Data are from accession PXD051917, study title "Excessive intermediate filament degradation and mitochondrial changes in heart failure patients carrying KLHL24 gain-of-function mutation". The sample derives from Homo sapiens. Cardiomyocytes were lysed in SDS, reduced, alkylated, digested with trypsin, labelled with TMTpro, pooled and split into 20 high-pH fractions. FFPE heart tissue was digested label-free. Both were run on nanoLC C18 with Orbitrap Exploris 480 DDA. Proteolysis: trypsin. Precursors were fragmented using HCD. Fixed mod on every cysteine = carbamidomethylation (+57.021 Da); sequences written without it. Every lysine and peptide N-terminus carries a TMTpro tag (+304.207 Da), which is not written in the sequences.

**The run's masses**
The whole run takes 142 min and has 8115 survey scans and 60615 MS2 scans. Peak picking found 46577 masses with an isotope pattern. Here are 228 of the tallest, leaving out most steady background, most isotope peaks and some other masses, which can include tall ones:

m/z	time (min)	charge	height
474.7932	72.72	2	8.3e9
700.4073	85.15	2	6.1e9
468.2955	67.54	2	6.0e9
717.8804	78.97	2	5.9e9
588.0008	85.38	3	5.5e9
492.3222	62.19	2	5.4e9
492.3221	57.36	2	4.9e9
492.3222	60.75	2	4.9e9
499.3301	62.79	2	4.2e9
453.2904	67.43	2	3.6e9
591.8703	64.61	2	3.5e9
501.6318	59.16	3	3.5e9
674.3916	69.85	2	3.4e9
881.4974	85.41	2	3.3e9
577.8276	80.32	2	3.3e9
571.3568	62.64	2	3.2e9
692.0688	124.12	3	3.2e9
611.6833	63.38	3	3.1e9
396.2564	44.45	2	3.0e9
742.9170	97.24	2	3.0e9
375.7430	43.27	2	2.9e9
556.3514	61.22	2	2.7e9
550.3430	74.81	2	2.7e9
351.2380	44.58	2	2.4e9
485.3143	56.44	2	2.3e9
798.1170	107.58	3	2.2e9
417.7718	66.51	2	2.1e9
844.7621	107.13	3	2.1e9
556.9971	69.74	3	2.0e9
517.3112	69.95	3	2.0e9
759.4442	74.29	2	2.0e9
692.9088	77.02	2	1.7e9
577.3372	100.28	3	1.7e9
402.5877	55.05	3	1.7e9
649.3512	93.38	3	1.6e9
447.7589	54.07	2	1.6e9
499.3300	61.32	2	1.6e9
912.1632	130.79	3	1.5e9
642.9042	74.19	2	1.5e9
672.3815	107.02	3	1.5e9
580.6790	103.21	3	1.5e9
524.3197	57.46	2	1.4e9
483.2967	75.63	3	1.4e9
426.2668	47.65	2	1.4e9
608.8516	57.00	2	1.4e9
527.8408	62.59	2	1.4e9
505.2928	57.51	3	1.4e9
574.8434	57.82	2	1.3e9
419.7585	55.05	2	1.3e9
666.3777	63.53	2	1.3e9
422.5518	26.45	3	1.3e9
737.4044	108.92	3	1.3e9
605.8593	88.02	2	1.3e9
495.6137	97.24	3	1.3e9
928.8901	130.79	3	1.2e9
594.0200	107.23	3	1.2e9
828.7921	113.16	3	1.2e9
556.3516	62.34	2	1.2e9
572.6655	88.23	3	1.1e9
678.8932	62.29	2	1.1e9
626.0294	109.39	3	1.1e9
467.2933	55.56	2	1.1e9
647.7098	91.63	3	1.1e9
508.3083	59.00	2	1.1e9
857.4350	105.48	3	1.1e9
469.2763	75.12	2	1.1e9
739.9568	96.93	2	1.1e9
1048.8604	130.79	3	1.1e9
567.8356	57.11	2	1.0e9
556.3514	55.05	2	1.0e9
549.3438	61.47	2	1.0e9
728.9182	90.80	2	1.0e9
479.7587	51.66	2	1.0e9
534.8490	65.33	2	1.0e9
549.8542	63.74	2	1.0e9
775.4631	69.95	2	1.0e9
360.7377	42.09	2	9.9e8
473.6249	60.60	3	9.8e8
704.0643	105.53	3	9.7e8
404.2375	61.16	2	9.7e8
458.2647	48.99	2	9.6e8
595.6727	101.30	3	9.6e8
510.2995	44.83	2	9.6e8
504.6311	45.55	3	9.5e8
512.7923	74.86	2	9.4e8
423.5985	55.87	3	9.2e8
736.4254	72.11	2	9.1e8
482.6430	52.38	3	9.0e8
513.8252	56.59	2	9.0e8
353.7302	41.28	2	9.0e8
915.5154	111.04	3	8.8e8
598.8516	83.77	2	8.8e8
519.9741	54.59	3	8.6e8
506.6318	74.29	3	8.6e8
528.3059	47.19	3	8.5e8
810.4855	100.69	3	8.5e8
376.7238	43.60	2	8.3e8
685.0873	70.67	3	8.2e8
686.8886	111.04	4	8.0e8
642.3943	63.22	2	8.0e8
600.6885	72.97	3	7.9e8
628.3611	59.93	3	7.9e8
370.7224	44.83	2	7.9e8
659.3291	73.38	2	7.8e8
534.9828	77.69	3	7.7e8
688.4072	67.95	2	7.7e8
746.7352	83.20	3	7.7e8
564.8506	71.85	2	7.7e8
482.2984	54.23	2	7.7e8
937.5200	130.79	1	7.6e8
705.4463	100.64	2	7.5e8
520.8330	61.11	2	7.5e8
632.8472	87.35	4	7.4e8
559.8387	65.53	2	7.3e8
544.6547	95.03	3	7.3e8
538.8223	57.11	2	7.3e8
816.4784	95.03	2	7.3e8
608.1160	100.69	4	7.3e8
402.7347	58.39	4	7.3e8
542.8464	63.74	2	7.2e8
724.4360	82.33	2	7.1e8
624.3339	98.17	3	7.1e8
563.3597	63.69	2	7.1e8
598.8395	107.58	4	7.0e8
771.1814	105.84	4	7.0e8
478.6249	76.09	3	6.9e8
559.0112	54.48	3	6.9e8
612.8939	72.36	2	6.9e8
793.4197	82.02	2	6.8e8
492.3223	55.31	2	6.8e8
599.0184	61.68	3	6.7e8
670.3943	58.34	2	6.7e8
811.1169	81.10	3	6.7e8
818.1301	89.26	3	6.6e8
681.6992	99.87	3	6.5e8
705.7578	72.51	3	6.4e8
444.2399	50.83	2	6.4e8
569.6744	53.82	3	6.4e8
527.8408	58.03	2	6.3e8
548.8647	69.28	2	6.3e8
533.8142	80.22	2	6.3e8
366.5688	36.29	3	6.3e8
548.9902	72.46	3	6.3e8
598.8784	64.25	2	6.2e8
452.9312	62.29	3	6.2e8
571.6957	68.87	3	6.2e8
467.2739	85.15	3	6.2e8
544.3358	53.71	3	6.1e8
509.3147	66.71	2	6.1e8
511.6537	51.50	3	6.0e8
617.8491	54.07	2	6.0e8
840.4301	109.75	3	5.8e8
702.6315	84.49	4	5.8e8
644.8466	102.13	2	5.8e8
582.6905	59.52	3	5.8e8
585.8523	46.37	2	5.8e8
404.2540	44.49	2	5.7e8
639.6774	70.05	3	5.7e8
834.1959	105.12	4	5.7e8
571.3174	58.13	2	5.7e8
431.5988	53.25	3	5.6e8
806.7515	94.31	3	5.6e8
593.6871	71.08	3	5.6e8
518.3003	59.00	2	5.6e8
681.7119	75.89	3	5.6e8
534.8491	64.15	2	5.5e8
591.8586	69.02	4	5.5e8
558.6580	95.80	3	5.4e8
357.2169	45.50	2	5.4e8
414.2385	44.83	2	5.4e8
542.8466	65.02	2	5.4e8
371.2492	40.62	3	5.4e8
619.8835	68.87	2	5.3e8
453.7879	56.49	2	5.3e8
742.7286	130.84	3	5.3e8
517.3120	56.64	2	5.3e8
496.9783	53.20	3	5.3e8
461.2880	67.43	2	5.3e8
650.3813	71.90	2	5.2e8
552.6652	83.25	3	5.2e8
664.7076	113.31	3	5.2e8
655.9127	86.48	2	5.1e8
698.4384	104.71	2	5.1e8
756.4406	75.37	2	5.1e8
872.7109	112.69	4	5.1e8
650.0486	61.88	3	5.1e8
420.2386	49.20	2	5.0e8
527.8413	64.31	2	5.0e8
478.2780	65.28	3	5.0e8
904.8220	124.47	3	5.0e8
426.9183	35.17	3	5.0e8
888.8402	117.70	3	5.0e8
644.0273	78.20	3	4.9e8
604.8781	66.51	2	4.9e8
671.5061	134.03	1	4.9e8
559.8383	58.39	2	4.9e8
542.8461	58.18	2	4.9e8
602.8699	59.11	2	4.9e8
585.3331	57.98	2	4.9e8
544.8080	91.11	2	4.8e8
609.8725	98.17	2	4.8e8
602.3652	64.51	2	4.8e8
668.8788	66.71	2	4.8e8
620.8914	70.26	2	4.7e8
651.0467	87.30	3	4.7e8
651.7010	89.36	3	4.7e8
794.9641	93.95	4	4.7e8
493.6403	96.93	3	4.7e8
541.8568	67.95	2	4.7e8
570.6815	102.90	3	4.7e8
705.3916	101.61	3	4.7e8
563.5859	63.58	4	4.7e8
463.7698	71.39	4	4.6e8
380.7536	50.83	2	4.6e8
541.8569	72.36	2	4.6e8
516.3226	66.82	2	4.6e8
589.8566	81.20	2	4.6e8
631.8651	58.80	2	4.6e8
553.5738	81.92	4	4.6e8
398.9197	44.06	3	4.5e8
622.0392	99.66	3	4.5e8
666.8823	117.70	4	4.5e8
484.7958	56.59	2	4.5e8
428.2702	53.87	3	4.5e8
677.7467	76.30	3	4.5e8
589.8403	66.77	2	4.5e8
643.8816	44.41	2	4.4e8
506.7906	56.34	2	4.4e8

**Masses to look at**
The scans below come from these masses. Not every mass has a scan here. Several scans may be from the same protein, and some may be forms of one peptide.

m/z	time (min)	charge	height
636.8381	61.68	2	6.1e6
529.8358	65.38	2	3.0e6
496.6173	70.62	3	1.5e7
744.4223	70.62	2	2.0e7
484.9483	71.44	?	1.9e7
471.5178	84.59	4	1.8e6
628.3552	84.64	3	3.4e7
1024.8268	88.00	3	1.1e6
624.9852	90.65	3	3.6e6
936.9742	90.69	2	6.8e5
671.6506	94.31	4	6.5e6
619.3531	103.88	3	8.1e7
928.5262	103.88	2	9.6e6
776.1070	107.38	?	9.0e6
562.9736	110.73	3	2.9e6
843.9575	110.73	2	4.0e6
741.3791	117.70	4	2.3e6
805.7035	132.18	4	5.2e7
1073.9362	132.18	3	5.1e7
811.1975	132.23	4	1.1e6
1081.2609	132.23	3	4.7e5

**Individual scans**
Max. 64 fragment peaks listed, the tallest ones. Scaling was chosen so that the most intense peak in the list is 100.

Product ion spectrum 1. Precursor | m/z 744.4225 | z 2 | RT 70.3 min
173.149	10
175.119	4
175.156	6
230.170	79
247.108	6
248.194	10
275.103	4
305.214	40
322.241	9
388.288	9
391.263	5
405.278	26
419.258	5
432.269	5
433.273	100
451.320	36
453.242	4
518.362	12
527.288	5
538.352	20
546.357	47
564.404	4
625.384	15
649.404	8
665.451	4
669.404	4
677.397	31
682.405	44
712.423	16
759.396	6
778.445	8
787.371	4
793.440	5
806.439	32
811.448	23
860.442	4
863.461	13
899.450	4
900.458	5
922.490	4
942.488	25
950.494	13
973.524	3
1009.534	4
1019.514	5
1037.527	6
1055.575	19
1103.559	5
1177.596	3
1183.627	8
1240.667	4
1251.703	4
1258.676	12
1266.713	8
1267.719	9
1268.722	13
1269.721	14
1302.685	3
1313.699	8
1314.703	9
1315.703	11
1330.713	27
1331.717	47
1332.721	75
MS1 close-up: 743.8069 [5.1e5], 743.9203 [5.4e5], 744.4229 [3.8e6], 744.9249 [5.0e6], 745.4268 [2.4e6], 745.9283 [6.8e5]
Peak identities: 451.320 y1 | 538.352 y2 | 625.384 y3 | 682.405 y4 | 811.448 y5 | 942.488 y6 | 1055.575 y7 | 433.273 b1 | 546.357 b2 | 677.397 b3 | 806.439 b4 | 863.461 b5 | 950.494 b6 | 1037.527 b7 | 793.440 y5-H2O | 1019.514 b7-H2O | 405.278 a1 | 518.362 a2 | 649.404 a3 | 778.445 a4 | 1009.534 a7 | 305.214 whole tag
Peptide matches: {"QLMEGSSK": "confident"}
Source protein: 3-hydroxyisobutyryl-CoA hydrolase, mitochondrial (HIBCH, Q6NVY1)

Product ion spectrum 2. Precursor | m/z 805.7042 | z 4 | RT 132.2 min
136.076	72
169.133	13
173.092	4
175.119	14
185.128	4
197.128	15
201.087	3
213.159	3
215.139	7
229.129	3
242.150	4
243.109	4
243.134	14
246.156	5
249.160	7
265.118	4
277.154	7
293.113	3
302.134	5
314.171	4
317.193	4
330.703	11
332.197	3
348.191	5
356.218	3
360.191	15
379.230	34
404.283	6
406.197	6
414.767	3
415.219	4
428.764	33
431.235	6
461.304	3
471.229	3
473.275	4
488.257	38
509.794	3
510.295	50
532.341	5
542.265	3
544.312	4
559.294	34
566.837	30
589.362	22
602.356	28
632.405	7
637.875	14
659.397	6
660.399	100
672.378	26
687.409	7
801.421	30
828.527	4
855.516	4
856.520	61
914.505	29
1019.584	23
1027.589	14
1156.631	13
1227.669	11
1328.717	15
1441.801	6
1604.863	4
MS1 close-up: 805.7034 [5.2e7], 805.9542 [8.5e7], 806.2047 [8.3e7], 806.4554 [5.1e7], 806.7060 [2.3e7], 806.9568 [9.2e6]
Peak identities: 175.119 y1 | 246.156 y2 | 317.193 y3 | 431.235 y4 | 488.257 y5 | 559.294 y6 | 672.378 y7 | 801.421 y8 | 914.505 y9 | 1027.589 y10 | 1156.631 y11 | 1227.669 y12 | 1328.717 y13 | 1441.801 y14 | 1604.863 y15 | 404.283 b1 | 461.304 b2 | 532.341 b3 | 589.362 b4 | 660.399 b5 | 856.520 b7 | 1019.584 b8 | 229.129 y2-NH3 | 471.229 y5-NH3 | 542.265 y6-NH3 | 632.405 a5 | 828.527 a7 | 169.133 PV-CO internal | 173.092 TA internal | 185.128 LA internal | 197.128 PV internal | 201.087 AE internal | 213.159 VL internal | 215.139 LT internal | 242.150 AAV internal | 243.109 AGN internal | 243.134 LE internal | 249.160 YL-CO internal | 265.118 EY-CO internal | 277.154 YL internal | 293.113 EY internal | 302.134 TAE internal | 314.171 AEI internal | 348.191 YLA internal | 356.218 EIL internal | 360.191 PVY internal | 406.197 LEY internal | 415.219 LTAE internal | 473.275 PVYL internal | 544.312 PVYLA internal | 136.076 imm Y
Peptide matches: {"VGAGAPVYLAAVLEYLTAEILELAGNAAR": "confident"}
Source protein: Histone H2A type 1-B/E (H2AC4, P04908) (or a close relative)

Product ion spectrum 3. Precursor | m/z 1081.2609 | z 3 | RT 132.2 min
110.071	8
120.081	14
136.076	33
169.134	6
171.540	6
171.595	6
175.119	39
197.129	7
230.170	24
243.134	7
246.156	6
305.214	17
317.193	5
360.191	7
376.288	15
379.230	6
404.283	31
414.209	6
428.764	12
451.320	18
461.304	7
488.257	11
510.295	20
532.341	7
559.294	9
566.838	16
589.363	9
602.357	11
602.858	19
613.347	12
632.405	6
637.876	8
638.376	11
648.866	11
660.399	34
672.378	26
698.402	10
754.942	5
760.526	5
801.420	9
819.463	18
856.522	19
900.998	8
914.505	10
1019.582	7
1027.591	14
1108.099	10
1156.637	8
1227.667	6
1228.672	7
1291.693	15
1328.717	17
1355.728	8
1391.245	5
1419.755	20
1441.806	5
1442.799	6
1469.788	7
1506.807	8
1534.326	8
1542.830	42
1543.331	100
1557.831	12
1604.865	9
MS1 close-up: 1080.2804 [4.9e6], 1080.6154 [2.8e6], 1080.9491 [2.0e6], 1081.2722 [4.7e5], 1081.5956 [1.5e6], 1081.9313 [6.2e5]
Relative to scan 2, this peptide measures about 21.97 Da heavier. Shared peaks include scan 2's y8, y9, y10, y11, y12, y13, y14 and y15.
Peak identities: 175.119 y1 | 246.156 y2 | 317.193 y3 | 488.257 y5 | 559.294 y6 | 672.378 y7 | 801.420 y8 | 914.505 y9 | 1027.591 y10 | 1156.637 y11 | 1227.667 y12 | 1328.717 y13 | 1441.806 y14 | 1604.865 y15 | 1291.693 y24++ | 1355.728 y26++ | 1391.245 y27++ | 1419.755 y28++ | 404.283 b1 | 461.304 b2 | 532.341 b3 | 589.363 b4 | 660.399 b5 | 856.522 b7 | 1019.582 b8 | 414.209 y4-NH3 | 376.288 a1 | 632.405 a5 | 169.134 PV-CO internal | 197.129 PV internal | 243.134 EI internal | 360.191 PVY internal | 136.076 imm Y | 305.214 whole tag | 1228.672 y12 isotope | 1442.799 y14 isotope
Peptide matches: {"VGAGAPVYLAAVLEYLTAEILELAGNAAR plus a sodium ion in place of a proton (+21.982 Da), site not determined": "fairly confident"}
Source protein: Histone H2A type 1-B/E (H2AC4, P04908) (or a close relative)

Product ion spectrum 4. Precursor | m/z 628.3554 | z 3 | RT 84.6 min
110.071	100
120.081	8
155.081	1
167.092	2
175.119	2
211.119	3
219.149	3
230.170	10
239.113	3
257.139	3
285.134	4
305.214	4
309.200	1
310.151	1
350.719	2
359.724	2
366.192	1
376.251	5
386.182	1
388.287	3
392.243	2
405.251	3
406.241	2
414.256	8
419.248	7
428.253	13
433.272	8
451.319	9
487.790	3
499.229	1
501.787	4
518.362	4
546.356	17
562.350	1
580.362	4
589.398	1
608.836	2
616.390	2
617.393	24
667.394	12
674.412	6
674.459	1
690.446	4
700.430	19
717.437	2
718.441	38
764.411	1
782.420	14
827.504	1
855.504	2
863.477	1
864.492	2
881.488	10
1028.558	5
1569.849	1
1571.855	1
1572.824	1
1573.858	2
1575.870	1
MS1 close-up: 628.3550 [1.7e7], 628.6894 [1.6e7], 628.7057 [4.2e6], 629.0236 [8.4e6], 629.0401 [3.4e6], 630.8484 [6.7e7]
Peak identities: 451.319 y1 | 580.362 y2 | 667.394 y3 | 782.420 y4 | 881.488 y5 | 1028.558 y6 | 376.251 b1 | 433.272 b2 | 546.356 b3 | 617.393 b4 | 718.441 b5 | 855.504 b6 | 428.253 b6++ | 501.787 b7++ | 608.836 b9++ | 562.350 y2-H2O | 764.411 y4-H2O | 863.477 y5-H2O | 700.430 b5-H2O | 419.248 b6-H2O++ | 518.362 a3 | 589.398 a4 | 690.446 a5 | 827.504 a6 | 211.119 TH-CO internal | 239.113 TH internal | 257.139 HF-CO internal | 285.134 HF internal | 310.151 ATH internal | 386.182 THF internal | 499.229 HFVD internal | 110.071 imm H | 120.081 imm F | 305.214 whole tag
Peptide matches: {"AGIATHFVDSEK": "confident"}
Source protein: 3-hydroxyisobutyryl-CoA hydrolase, mitochondrial (HIBCH, Q6NVY1)

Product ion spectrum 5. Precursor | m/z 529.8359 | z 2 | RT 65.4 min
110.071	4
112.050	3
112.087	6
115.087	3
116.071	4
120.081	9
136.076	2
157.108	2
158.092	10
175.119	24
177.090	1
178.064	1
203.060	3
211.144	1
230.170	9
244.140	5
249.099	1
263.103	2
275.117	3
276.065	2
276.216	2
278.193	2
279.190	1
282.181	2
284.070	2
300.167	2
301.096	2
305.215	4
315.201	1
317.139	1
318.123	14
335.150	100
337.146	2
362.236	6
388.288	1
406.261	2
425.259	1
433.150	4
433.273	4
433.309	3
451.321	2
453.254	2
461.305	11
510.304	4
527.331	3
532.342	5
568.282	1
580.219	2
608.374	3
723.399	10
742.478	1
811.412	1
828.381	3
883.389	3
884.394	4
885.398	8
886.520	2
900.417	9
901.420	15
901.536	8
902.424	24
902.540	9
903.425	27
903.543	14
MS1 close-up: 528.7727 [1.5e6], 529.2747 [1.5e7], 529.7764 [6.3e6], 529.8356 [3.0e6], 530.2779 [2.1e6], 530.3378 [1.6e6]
Peak identities: 175.119 y1 | 527.331 y5 | 433.273 b1 | 532.342 b2 | 742.478 b4 | 157.108 y1-H2O | 158.092 y1-NH3 | 300.167 y3-NH3 | 510.304 y5-NH3 | 112.087 imm R-NH3 | 305.215 whole tag
Peptide matches: {"QVPLAAR": "fairly confident"}
Source protein: Protein phosphatase 1F (PPM1F, P49593)

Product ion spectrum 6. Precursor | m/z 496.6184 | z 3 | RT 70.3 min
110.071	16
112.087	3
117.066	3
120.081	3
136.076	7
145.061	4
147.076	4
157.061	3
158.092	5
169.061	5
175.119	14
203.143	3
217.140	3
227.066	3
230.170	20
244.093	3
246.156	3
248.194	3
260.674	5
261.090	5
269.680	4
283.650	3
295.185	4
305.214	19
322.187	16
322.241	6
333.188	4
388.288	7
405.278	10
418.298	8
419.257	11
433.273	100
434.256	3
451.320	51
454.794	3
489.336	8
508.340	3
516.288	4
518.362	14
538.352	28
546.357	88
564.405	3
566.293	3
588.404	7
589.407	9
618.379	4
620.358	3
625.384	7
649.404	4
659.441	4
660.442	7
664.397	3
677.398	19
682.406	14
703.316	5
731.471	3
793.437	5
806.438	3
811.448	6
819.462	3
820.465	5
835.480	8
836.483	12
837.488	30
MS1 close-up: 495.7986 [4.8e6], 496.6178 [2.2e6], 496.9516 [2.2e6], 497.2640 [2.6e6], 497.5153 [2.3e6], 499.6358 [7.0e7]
Same neutral mass as scan 1, in a different charge state and at about the same time. The peaks in common include that scan's b2, b3, b4, y1, y2, y3, y4 and y5.
Peak identities: 451.320 y1 | 538.352 y2 | 269.680 y2++ | 625.384 y3 | 682.406 y4 | 811.448 y5 | 433.273 b1 | 546.357 b2 | 677.398 b3 | 806.438 b4 | 260.674 y2-H2O++ | 664.397 y4-H2O | 793.437 y5-H2O | 405.278 a1 | 518.362 a2 | 649.404 a3 | 117.066 GS-CO internal | 145.061 GS internal | 261.090 ME internal | 305.214 whole tag
Peptide matches: {"QLMEGSSK": "confident"}
Source protein: 3-hydroxyisobutyryl-CoA hydrolase, mitochondrial (HIBCH, Q6NVY1)

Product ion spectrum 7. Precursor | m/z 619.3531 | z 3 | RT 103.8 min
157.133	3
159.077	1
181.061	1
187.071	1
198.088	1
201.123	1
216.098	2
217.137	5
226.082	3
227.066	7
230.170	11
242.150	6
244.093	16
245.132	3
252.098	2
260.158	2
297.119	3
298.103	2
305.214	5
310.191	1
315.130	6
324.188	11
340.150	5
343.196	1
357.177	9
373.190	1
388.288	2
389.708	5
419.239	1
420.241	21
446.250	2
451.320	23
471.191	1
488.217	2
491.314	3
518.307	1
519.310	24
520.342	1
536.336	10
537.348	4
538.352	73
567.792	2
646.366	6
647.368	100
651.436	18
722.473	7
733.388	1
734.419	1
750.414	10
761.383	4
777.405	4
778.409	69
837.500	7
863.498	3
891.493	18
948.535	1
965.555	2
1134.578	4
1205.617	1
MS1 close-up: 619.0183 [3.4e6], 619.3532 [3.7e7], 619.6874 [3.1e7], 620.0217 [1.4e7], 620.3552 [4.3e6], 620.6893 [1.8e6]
Peak identities: 451.320 y1 | 538.352 y2 | 651.436 y3 | 722.473 y4 | 837.500 y5 | 965.555 y6 | 420.241 b1 | 519.310 b2 | 647.368 b3 | 778.409 b4 | 891.493 b5 | 1134.578 b7 | 1205.617 b8 | 520.342 y2-H2O | 948.535 y6-NH3 | 761.383 b4-NH3 | 491.314 a2 | 750.414 a4 | 863.498 a5 | 159.077 DA-CO internal | 187.071 DA internal | 201.123 IS internal | 216.098 QD-CO internal | 217.137 ML-CO internal | 242.150 LQ internal | 244.093 QD internal | 245.132 ML internal | 315.130 QDA internal | 357.177 LQD internal | 373.190 QML internal | 488.217 MLQD internal | 305.214 whole tag
Peptide matches: {"DVQMLQDAISK": "confident"}
Source protein: Hsp90 co-chaperone Cdc37 (CDC37, Q16543)

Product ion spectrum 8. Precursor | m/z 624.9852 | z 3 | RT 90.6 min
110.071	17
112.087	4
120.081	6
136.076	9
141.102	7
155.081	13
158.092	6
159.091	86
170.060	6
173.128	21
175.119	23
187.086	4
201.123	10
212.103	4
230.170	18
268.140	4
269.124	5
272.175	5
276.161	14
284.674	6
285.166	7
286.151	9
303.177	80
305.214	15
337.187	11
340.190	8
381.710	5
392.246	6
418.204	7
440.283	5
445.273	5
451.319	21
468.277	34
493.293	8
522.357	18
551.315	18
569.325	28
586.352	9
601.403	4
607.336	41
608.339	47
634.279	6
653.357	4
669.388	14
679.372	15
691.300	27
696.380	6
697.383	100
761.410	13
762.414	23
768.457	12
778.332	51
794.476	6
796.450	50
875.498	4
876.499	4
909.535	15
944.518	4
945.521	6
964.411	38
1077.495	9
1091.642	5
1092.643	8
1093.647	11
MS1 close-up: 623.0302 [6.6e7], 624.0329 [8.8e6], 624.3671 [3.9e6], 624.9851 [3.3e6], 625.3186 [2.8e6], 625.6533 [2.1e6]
Peak identities: 175.119 y1 | 303.177 y2 | 418.204 y3 | 634.279 y5 | 691.300 y6 | 778.332 y7 | 964.411 y8 | 1077.495 y9 | 468.277 b1 | 569.325 b2 | 697.383 b3 | 796.450 b4 | 909.535 b5 | 158.092 y1-NH3 | 285.166 y2-H2O | 286.151 y2-NH3 | 551.315 b2-H2O | 679.372 b3-H2O | 440.283 a1 | 669.388 a3 | 768.457 a4 | 112.087 imm R-NH3 | 136.076 imm Y | 159.091 imm W | 305.214 whole tag
Peptide matches: {"YTQVLWSGSEDQR": "confident"}
Source protein: Integrin alpha-3 (ITGA3, P26006)

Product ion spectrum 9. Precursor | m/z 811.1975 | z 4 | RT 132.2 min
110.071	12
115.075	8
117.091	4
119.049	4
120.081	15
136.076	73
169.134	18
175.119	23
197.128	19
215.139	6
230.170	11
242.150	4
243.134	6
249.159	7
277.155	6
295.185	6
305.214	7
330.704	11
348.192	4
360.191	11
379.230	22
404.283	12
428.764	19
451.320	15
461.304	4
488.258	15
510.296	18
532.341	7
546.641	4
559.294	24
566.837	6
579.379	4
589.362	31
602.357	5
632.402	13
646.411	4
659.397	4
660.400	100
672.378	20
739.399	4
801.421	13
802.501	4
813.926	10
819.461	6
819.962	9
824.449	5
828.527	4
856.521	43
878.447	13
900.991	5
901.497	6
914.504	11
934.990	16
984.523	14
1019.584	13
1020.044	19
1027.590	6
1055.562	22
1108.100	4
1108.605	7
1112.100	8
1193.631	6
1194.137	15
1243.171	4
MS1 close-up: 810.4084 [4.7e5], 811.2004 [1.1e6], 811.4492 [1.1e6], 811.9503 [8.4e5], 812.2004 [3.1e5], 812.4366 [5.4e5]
Same neutral mass as scan 3, at another charge and at about the same time. Shared peaks include scan 3's b8, y1, y5, y6, y7, y8, y9 and y10.
Peak identities: 175.119 y1 | 488.258 y5 | 559.294 y6 | 672.378 y7 | 801.421 y8 | 914.504 y9 | 1027.590 y10 | 878.447 y16++ | 934.990 y17++ | 984.523 y18++ | 1020.044 y19++ | 1055.562 y20++ | 1112.100 y21++ | 1193.631 y22++ | 1243.171 y23++ | 404.283 b1 | 461.304 b2 | 532.341 b3 | 589.362 b4 | 660.400 b5 | 856.521 b7 | 1019.584 b8 | 632.402 a5 | 828.527 a7 | 169.134 PV-CO internal | 197.128 PV internal | 215.139 LT internal | 242.150 AAV internal | 243.134 EI internal | 249.159 YL-CO internal | 277.155 YL internal | 348.192 YLA internal | 360.191 PVY internal | 136.076 imm Y | 305.214 whole tag | 1194.137 y22++ isotope
Peptide matches: {"VGAGAPVYLAAVLEYLTAEILELAGNAAR, carrying a sodium ion in place of a proton (+21.982 Da) at an undetermined site": "fairly confident"}
Source protein: Histone H2A type 1-B/E (H2AC4, P04908) (or a close relative)

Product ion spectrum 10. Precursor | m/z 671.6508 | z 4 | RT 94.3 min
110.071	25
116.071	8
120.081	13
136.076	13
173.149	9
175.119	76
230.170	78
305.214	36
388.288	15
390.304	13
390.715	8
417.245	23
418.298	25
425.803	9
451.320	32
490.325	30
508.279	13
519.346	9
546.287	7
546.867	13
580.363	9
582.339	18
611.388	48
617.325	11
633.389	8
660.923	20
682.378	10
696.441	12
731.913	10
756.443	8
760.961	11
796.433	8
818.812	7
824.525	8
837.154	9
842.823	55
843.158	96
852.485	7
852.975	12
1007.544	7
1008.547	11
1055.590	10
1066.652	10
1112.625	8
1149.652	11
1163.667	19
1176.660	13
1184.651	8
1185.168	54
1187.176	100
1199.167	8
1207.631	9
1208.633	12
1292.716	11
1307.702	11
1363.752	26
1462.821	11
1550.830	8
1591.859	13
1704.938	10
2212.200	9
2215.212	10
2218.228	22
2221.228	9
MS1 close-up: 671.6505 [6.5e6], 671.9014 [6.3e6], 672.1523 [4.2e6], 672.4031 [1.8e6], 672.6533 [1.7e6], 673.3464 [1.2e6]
Peak identities: 175.119 y1 | 417.245 y3 | 546.287 y4 | 617.325 y5 | 1163.667 y8 | 582.339 y8++ | 1292.716 y9 | 1363.752 y10 | 682.378 y10++ | 1462.821 y11 | 731.913 y11++ | 1591.859 y12 | 796.433 y12++ | 1704.938 y13 | 852.975 y13++ | 418.298 b1 | 425.803 b2++ | 490.325 b3++ | 546.867 b4++ | 611.388 b5++ | 660.923 b6++ | 696.441 b7++ | 760.961 b8++ | 837.154 b15+++ | 390.304 a1 | 633.389 KAE internal | 305.214 whole tag
Peptide matches: {"LKELEVAEGGKAELER": "confident"}
Source protein: Hsp90 co-chaperone Cdc37 (CDC37, Q16543)

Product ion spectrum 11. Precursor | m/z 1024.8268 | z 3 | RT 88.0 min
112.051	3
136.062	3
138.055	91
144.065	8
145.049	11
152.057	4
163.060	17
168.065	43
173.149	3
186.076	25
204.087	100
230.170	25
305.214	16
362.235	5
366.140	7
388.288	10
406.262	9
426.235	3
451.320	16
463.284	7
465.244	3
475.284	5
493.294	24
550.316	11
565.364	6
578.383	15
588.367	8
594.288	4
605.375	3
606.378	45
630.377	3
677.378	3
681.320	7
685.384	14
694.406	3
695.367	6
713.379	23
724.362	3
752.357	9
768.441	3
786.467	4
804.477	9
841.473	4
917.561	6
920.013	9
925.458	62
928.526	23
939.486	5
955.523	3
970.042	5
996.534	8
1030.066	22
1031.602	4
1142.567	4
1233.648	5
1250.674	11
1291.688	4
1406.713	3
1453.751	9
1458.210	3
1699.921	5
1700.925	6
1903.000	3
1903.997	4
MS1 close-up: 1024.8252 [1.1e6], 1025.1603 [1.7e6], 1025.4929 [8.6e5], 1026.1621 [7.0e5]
Peak identities: 451.320 y1 | 565.364 y2 | 694.406 y3 | 939.486 y5 | 1250.674 y8 | 406.262 b1 | 493.294 b2 | 606.378 b3 | 804.477 b5 | 917.561 b6 | 1031.602 b7 | 1291.688 b9 | 677.378 y3-NH3 | 1233.648 y8-NH3 | 475.284 b2-H2O | 588.367 b3-H2O | 786.467 b5-H2O | 578.383 a3 | 138.055 HexNAc fragment oxonium | 144.065 HexNAc fragment oxonium | 168.065 HexNAc-2H2O oxonium | 186.076 HexNAc-H2O oxonium | 204.087 HexNAc oxonium | 366.140 HexHexNAc oxonium | 928.526 Y0++ | 1030.066 Y1++ | 426.235 PTIN internal | 305.214 whole tag
Peptide matches: {"TSIPTINMEN[+1216.4229]K": "fairly confident"}
Source protein: Integrin alpha-3 (ITGA3, P26006)

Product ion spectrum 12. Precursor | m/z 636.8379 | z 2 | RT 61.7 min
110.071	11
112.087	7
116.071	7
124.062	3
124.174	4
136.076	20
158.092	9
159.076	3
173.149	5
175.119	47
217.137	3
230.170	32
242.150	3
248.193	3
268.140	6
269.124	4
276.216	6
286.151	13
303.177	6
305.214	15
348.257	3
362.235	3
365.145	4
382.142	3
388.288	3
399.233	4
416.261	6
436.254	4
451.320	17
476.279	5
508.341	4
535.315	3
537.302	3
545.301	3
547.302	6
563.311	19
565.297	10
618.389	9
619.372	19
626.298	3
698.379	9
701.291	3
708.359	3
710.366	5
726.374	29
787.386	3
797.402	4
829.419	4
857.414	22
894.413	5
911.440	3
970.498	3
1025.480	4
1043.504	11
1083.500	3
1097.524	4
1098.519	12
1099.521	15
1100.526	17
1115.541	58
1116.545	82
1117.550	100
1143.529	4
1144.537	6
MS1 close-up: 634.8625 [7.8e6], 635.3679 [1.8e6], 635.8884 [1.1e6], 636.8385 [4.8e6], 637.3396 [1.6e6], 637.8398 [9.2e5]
Peak identities: 175.119 y1 | 303.177 y2 | 416.261 y3 | 547.302 y4 | 710.366 y5 | 797.402 y6 | 911.440 y7 | 362.235 b1 | 476.279 b2 | 563.311 b3 | 726.374 b4 | 857.414 b5 | 970.498 b6 | 158.092 y1-NH3 | 286.151 y2-NH3 | 399.233 y3-NH3 | 894.413 y7-NH3 | 545.301 b3-H2O | 708.359 b4-H2O | 535.315 a3 | 698.379 a4 | 829.419 a5 | 365.145 NSY internal | 382.142 SYM internal | 112.087 imm R-NH3 | 136.076 imm Y | 305.214 whole tag
Peptide matches: {"GNSYMIQR": "confident"}
Source protein: Integrin alpha-3 (ITGA3, P26006)

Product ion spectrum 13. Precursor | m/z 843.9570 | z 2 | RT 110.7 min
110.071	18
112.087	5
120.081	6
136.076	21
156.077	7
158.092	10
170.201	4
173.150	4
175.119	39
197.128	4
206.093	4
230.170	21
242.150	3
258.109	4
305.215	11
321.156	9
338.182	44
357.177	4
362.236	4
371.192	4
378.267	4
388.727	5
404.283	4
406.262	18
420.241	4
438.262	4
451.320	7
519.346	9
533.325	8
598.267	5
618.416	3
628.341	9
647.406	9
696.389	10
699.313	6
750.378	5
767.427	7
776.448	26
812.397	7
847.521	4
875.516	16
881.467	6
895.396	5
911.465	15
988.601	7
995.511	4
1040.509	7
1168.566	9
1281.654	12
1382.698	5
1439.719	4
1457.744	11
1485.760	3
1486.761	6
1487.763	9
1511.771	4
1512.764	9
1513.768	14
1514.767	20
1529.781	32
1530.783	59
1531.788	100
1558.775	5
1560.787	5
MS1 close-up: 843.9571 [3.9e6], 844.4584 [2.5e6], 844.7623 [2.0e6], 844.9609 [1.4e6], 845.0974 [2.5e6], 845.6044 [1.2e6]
Peak identities: 175.119 y1 | 338.182 y2 | 598.267 y4 | 699.313 y5 | 812.397 y6 | 911.465 y7 | 1040.509 y8 | 1168.566 y9 | 1281.654 y10 | 406.262 b1 | 519.346 b2 | 647.406 b3 | 776.448 b4 | 875.516 b5 | 988.601 b6 | 158.092 y1-NH3 | 321.156 y2-NH3 | 378.267 a1 | 847.521 a5 | 357.177 QEV internal | 371.192 LQE internal | 112.087 imm R-NH3 | 136.076 imm Y | 305.215 whole tag
Peptide matches: {"TLQEVLTMEYR": "confident"}
Source protein: 3-hydroxyisobutyryl-CoA hydrolase, mitochondrial (HIBCH, Q6NVY1)
Probable co-eluting peptide: DLYANNVLSGGTTMYPGIADR, charge 3, m/z 844.76; its peaks: 533.325 b2 | 628.341 y6 | 696.389 b3 | 767.427 b4 | 881.467 b5 | 995.511 b6

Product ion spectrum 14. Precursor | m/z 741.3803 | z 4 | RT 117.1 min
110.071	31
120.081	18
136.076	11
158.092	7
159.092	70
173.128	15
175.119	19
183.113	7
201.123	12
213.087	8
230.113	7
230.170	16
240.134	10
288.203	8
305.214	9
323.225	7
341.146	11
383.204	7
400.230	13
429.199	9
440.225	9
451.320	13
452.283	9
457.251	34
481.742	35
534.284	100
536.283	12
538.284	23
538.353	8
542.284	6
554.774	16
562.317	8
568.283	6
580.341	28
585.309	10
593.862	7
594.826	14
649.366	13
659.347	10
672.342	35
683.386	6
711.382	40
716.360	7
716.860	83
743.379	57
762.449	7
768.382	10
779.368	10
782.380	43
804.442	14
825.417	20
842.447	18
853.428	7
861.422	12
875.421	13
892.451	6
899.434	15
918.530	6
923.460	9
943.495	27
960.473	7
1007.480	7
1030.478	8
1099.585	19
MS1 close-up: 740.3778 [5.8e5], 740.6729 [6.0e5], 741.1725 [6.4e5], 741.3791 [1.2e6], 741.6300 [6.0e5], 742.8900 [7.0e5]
Peak identities: 175.119 y1 | 400.230 y4 | 457.251 y5 | 585.309 y6 | 672.342 y7 | 743.379 y8 | 842.447 y9 | 943.495 y10 | 1099.585 y12 | 534.284 b2 | 825.417 b5 | 481.742 b6++ | 538.284 b7++ | 594.826 b8++ | 659.347 b9++ | 716.860 b10++ | 782.380 b11++ | 875.421 b12++ | 960.473 b14++ | 158.092 y1-NH3 | 383.204 y4-NH3 | 440.225 y5-NH3 | 568.283 y6-NH3 | 173.128 VT-CO internal | 183.113 VT-H2O internal | 201.123 VT internal | 213.087 DP internal | 429.199 PGHH internal | 542.284 PGHHI internal | 110.071 imm H | 159.092 imm W | 305.214 whole tag
Peptide matches: {"NDPGHHIIEDMWLGVTVASQGPAGR via the M+1 peak": "confident"}
Source protein: Integrin alpha-3 (ITGA3, P26006)

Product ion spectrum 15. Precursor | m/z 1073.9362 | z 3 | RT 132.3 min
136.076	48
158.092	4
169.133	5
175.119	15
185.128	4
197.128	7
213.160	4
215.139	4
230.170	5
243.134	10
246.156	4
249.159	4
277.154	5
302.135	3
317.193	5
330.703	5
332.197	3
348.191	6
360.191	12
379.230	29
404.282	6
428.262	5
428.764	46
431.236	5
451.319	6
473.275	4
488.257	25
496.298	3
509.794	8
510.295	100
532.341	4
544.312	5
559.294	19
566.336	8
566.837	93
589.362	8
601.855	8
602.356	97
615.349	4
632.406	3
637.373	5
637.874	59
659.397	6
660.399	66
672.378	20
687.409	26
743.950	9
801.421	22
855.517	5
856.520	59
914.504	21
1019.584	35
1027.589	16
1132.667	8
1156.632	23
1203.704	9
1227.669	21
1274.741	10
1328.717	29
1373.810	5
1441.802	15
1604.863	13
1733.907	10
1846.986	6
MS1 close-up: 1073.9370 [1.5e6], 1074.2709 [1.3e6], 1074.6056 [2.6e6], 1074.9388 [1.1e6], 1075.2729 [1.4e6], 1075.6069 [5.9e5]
Same neutral mass as scan 2, at another charge and at about the same time. Shared peaks include that scan's y8, y9, y10, y11, y12, y13, y14 and y15.
Peak identities: 175.119 y1 | 246.156 y2 | 317.193 y3 | 431.236 y4 | 488.257 y5 | 559.294 y6 | 672.378 y7 | 801.421 y8 | 914.504 y9 | 1027.589 y10 | 1156.632 y11 | 1227.669 y12 | 1328.717 y13 | 1441.802 y14 | 1604.863 y15 | 1733.907 y16 | 1846.986 y17 | 404.282 b1 | 532.341 b3 | 589.362 b4 | 660.399 b5 | 856.520 b7 | 1019.584 b8 | 1132.667 b9 | 1203.704 b10 | 1274.741 b11 | 1373.810 b12 | 158.092 y1-NH3 | 632.406 a5 | 169.133 PV-CO internal | 185.128 LA internal | 197.128 PV internal | 213.160 VL internal | 215.139 LT internal | 243.134 LE internal | 249.159 YL-CO internal | 277.154 YL internal | 302.135 TAE internal | 348.191 YLA internal | 360.191 PVY internal | 473.275 PVYL internal | 544.312 PVYLA internal | 615.349 PVYLAA internal | 136.076 imm Y
Peptide matches: {"VGAGAPVYLAAVLEYLTAEILELAGNAAR": "confident"}
Source protein: Histone H2A type 1-B/E (H2AC4, P04908) (or a close relative)

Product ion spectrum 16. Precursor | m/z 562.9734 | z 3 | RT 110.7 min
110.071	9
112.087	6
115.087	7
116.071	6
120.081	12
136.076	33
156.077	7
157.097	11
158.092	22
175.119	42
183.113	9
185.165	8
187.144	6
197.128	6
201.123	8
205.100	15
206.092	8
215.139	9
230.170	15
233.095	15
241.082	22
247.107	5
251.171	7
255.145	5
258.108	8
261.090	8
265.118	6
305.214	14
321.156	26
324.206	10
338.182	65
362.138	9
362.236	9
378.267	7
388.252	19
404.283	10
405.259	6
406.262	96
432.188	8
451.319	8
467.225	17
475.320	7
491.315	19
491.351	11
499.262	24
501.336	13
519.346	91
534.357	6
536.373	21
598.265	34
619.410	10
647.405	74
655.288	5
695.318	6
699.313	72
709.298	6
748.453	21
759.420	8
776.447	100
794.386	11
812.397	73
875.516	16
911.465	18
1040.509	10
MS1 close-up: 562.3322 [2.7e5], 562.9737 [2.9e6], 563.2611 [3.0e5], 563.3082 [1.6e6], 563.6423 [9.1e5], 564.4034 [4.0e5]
Same neutral mass as scan 13, at another charge and at about the same time. Shared peaks include scan 13's b5, y1, y2, y4, y5, y6, y7 and y8.
Peak identities: 175.119 y1 | 338.182 y2 | 467.225 y3 | 598.265 y4 | 699.313 y5 | 812.397 y6 | 911.465 y7 | 1040.509 y8 | 406.262 b1 | 519.346 b2 | 647.405 b3 | 776.447 b4 | 875.516 b5 | 158.092 y1-NH3 | 321.156 y2-NH3 | 794.386 y6-H2O | 501.336 b2-H2O | 759.420 b4-NH3 | 378.267 a1 | 491.351 a2 | 619.410 a3 | 748.453 a4 | 187.144 LT-CO internal | 197.128 LT-H2O internal | 205.100 TM-CO internal | 215.139 LT internal | 233.095 TM internal | 258.108 QE internal | 261.090 ME internal | 362.138 TME internal | 112.087 imm R-NH3 | 136.076 imm Y | 305.214 whole tag
Peptide matches: {"TLQEVLTMEYR": "confident"}
Source protein: 3-hydroxyisobutyryl-CoA hydrolase, mitochondrial (HIBCH, Q6NVY1)

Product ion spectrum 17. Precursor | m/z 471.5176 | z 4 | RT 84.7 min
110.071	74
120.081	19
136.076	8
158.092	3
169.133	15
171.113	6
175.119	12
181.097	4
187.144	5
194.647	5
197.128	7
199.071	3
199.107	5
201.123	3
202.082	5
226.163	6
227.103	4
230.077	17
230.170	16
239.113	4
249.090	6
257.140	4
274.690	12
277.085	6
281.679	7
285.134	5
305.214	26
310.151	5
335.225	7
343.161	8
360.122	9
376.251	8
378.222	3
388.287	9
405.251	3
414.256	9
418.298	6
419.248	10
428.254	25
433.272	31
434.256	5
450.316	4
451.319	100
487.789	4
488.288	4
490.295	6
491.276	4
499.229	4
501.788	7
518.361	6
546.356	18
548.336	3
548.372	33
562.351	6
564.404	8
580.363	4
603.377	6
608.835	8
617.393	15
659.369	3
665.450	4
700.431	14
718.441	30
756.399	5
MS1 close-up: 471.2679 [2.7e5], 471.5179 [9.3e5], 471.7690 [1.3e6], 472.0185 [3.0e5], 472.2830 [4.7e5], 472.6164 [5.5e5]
Same neutral mass as scan 4, at another charge and at about the same time. Shared peaks include that scan's b3, b4, b5, b6++, b7++, b9++, y1 and y2.
Peak identities: 451.319 y1 | 226.163 y1++ | 580.363 y2 | 376.251 b1 | 433.272 b2 | 546.356 b3 | 617.393 b4 | 718.441 b5 | 428.254 b6++ | 501.788 b7++ | 608.835 b9++ | 562.351 y2-H2O | 281.679 y2-H2O++ | 700.431 b5-H2O | 419.248 b6-H2O++ | 518.361 a3 | 171.113 GI internal | 239.113 TH internal | 257.140 HF-CO internal | 285.134 HF internal | 310.151 ATH internal | 499.229 HFVD internal | 110.071 imm H | 120.081 imm F | 305.214 whole tag
Peptide matches: {"AGIATHFVDSEK": "confident"}
Source protein: 3-hydroxyisobutyryl-CoA hydrolase, mitochondrial (HIBCH, Q6NVY1)

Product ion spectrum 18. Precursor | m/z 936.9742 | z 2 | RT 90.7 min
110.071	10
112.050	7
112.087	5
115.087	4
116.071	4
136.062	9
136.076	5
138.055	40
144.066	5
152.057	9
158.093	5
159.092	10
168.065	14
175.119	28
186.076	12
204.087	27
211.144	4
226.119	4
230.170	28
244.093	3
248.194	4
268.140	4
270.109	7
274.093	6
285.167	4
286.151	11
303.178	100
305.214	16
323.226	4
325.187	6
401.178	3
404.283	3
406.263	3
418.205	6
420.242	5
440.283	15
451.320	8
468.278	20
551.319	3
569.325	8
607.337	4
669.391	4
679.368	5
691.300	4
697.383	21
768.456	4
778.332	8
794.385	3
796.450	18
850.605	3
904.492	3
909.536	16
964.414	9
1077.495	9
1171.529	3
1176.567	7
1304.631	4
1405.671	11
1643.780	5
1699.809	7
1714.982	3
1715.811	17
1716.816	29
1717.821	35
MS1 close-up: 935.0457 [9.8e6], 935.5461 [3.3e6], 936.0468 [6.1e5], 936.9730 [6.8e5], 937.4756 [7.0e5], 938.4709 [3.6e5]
Same neutral mass as scan 8, in a different charge state and at about the same time. The peaks in common include scan 8's b5, y1, y2, y3, y6, y7, y8 and y9.
Peak identities: 175.119 y1 | 303.178 y2 | 418.205 y3 | 691.300 y6 | 778.332 y7 | 964.414 y8 | 1077.495 y9 | 1176.567 y10 | 1304.631 y11 | 1405.671 y12 | 468.278 b1 | 569.325 b2 | 697.383 b3 | 796.450 b4 | 909.536 b5 | 158.093 y1-NH3 | 285.167 y2-H2O | 286.151 y2-NH3 | 401.178 y3-NH3 | 551.319 b2-H2O | 679.368 b3-H2O | 440.283 a1 | 669.391 a3 | 768.456 a4 | 244.093 DQ internal | 112.087 imm R-NH3 | 136.076 imm Y | 159.092 imm W | 305.214 whole tag
Peptide matches: {"YTQVLWSGSEDQR": "confident"}
Source protein: Integrin alpha-3 (ITGA3, P26006)

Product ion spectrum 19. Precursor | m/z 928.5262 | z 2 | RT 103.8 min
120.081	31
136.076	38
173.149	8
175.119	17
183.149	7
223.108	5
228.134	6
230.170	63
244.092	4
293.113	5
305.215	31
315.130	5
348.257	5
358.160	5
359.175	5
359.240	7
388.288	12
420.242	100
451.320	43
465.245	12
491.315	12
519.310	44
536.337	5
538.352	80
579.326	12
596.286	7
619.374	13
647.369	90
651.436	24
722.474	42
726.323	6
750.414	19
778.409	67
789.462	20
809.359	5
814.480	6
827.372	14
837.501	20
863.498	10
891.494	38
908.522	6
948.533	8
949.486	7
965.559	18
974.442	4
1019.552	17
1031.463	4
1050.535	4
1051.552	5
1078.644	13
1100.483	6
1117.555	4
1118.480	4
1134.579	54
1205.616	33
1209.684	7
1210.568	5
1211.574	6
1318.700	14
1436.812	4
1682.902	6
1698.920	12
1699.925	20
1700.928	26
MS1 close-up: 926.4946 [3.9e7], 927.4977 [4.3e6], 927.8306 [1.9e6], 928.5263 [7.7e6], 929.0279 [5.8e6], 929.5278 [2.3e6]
Same neutral mass as scan 7, at another charge and at about the same time. The peaks in common include scan 7's b7, b8, y1, y2, y3, y4, y5 and y6.
Peak identities: 451.320 y1 | 538.352 y2 | 651.436 y3 | 722.474 y4 | 837.501 y5 | 965.559 y6 | 1078.644 y7 | 1209.684 y8 | 1436.812 y10 | 420.242 b1 | 519.310 b2 | 647.369 b3 | 778.409 b4 | 891.494 b5 | 1019.552 b6 | 1134.579 b7 | 1205.616 b8 | 1318.700 b9 | 948.533 y6-NH3 | 1117.555 b7-NH3 | 491.315 a2 | 619.374 a3 | 750.414 a4 | 863.498 a5 | 228.134 VQ internal | 244.092 QD internal | 315.130 QDA internal | 359.175 VQM internal | 305.215 whole tag
Peptide matches: {"DVQMLQDAISK": "confident"}
Source protein: Hsp90 co-chaperone Cdc37 (CDC37, Q16543)

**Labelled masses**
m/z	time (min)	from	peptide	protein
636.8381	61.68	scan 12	GNSYMIQR	ITGA3
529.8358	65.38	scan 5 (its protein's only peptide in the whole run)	QVPLAAR	PPM1F (rests on one peptide)
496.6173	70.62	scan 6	QLMEGSSK	HIBCH
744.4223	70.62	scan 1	QLMEGSSK	HIBCH
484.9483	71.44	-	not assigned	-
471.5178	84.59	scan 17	AGIATHFVDSEK	HIBCH
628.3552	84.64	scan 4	AGIATHFVDSEK	HIBCH
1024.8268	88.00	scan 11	TSIPTINMEN[+1216.4229]K	ITGA3
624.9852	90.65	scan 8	YTQVLWSGSEDQR	ITGA3
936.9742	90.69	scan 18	YTQVLWSGSEDQR	ITGA3
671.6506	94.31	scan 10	LKELEVAEGGKAELER	CDC37
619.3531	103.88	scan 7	DVQMLQDAISK	CDC37
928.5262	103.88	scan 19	DVQMLQDAISK	CDC37
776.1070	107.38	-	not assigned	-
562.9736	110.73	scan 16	TLQEVLTMEYR	HIBCH
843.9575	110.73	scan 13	TLQEVLTMEYR	HIBCH
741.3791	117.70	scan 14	NDPGHHIIEDMWLGVTVASQGPAGR via the M+1 peak	ITGA3
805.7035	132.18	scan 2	VGAGAPVYLAAVLEYLTAEILELAGNAAR	H2AC4 (or a close relative)
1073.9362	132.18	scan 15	VGAGAPVYLAAVLEYLTAEILELAGNAAR	H2AC4 (or a close relative)
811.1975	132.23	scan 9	VGAGAPVYLAAVLEYLTAEILELAGNAAR with a sodium ion in place of a proton (+21.982 Da); the site is not settled	H2AC4 (or a close relative)
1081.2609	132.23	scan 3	VGAGAPVYLAAVLEYLTAEILELAGNAAR + a sodium ion in place of a proton (+21.982 Da) (site open)	H2AC4 (or a close relative)

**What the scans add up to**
- Scans 1, 4, 6, 13, 16 and 17: 3 peptides of 3-hydroxyisobutyryl-CoA hydrolase, mitochondrial (HIBCH, Q6NVY1). These scans cover residues 210-221 and 313-331 of its 386 residues.
- Scans 7, 10 and 19: 2 peptides of Hsp90 co-chaperone Cdc37 (CDC37, Q16543). These scans cover residues 68-83 and 313-323 of its 378 residues.
- Scans 8, 11, 12, 14 and 18: 4 peptides of Integrin alpha-3 (ITGA3, P26006). These scans cover residues 112-136, 144-156, 222-229 and 960-970 of its 1051 residues.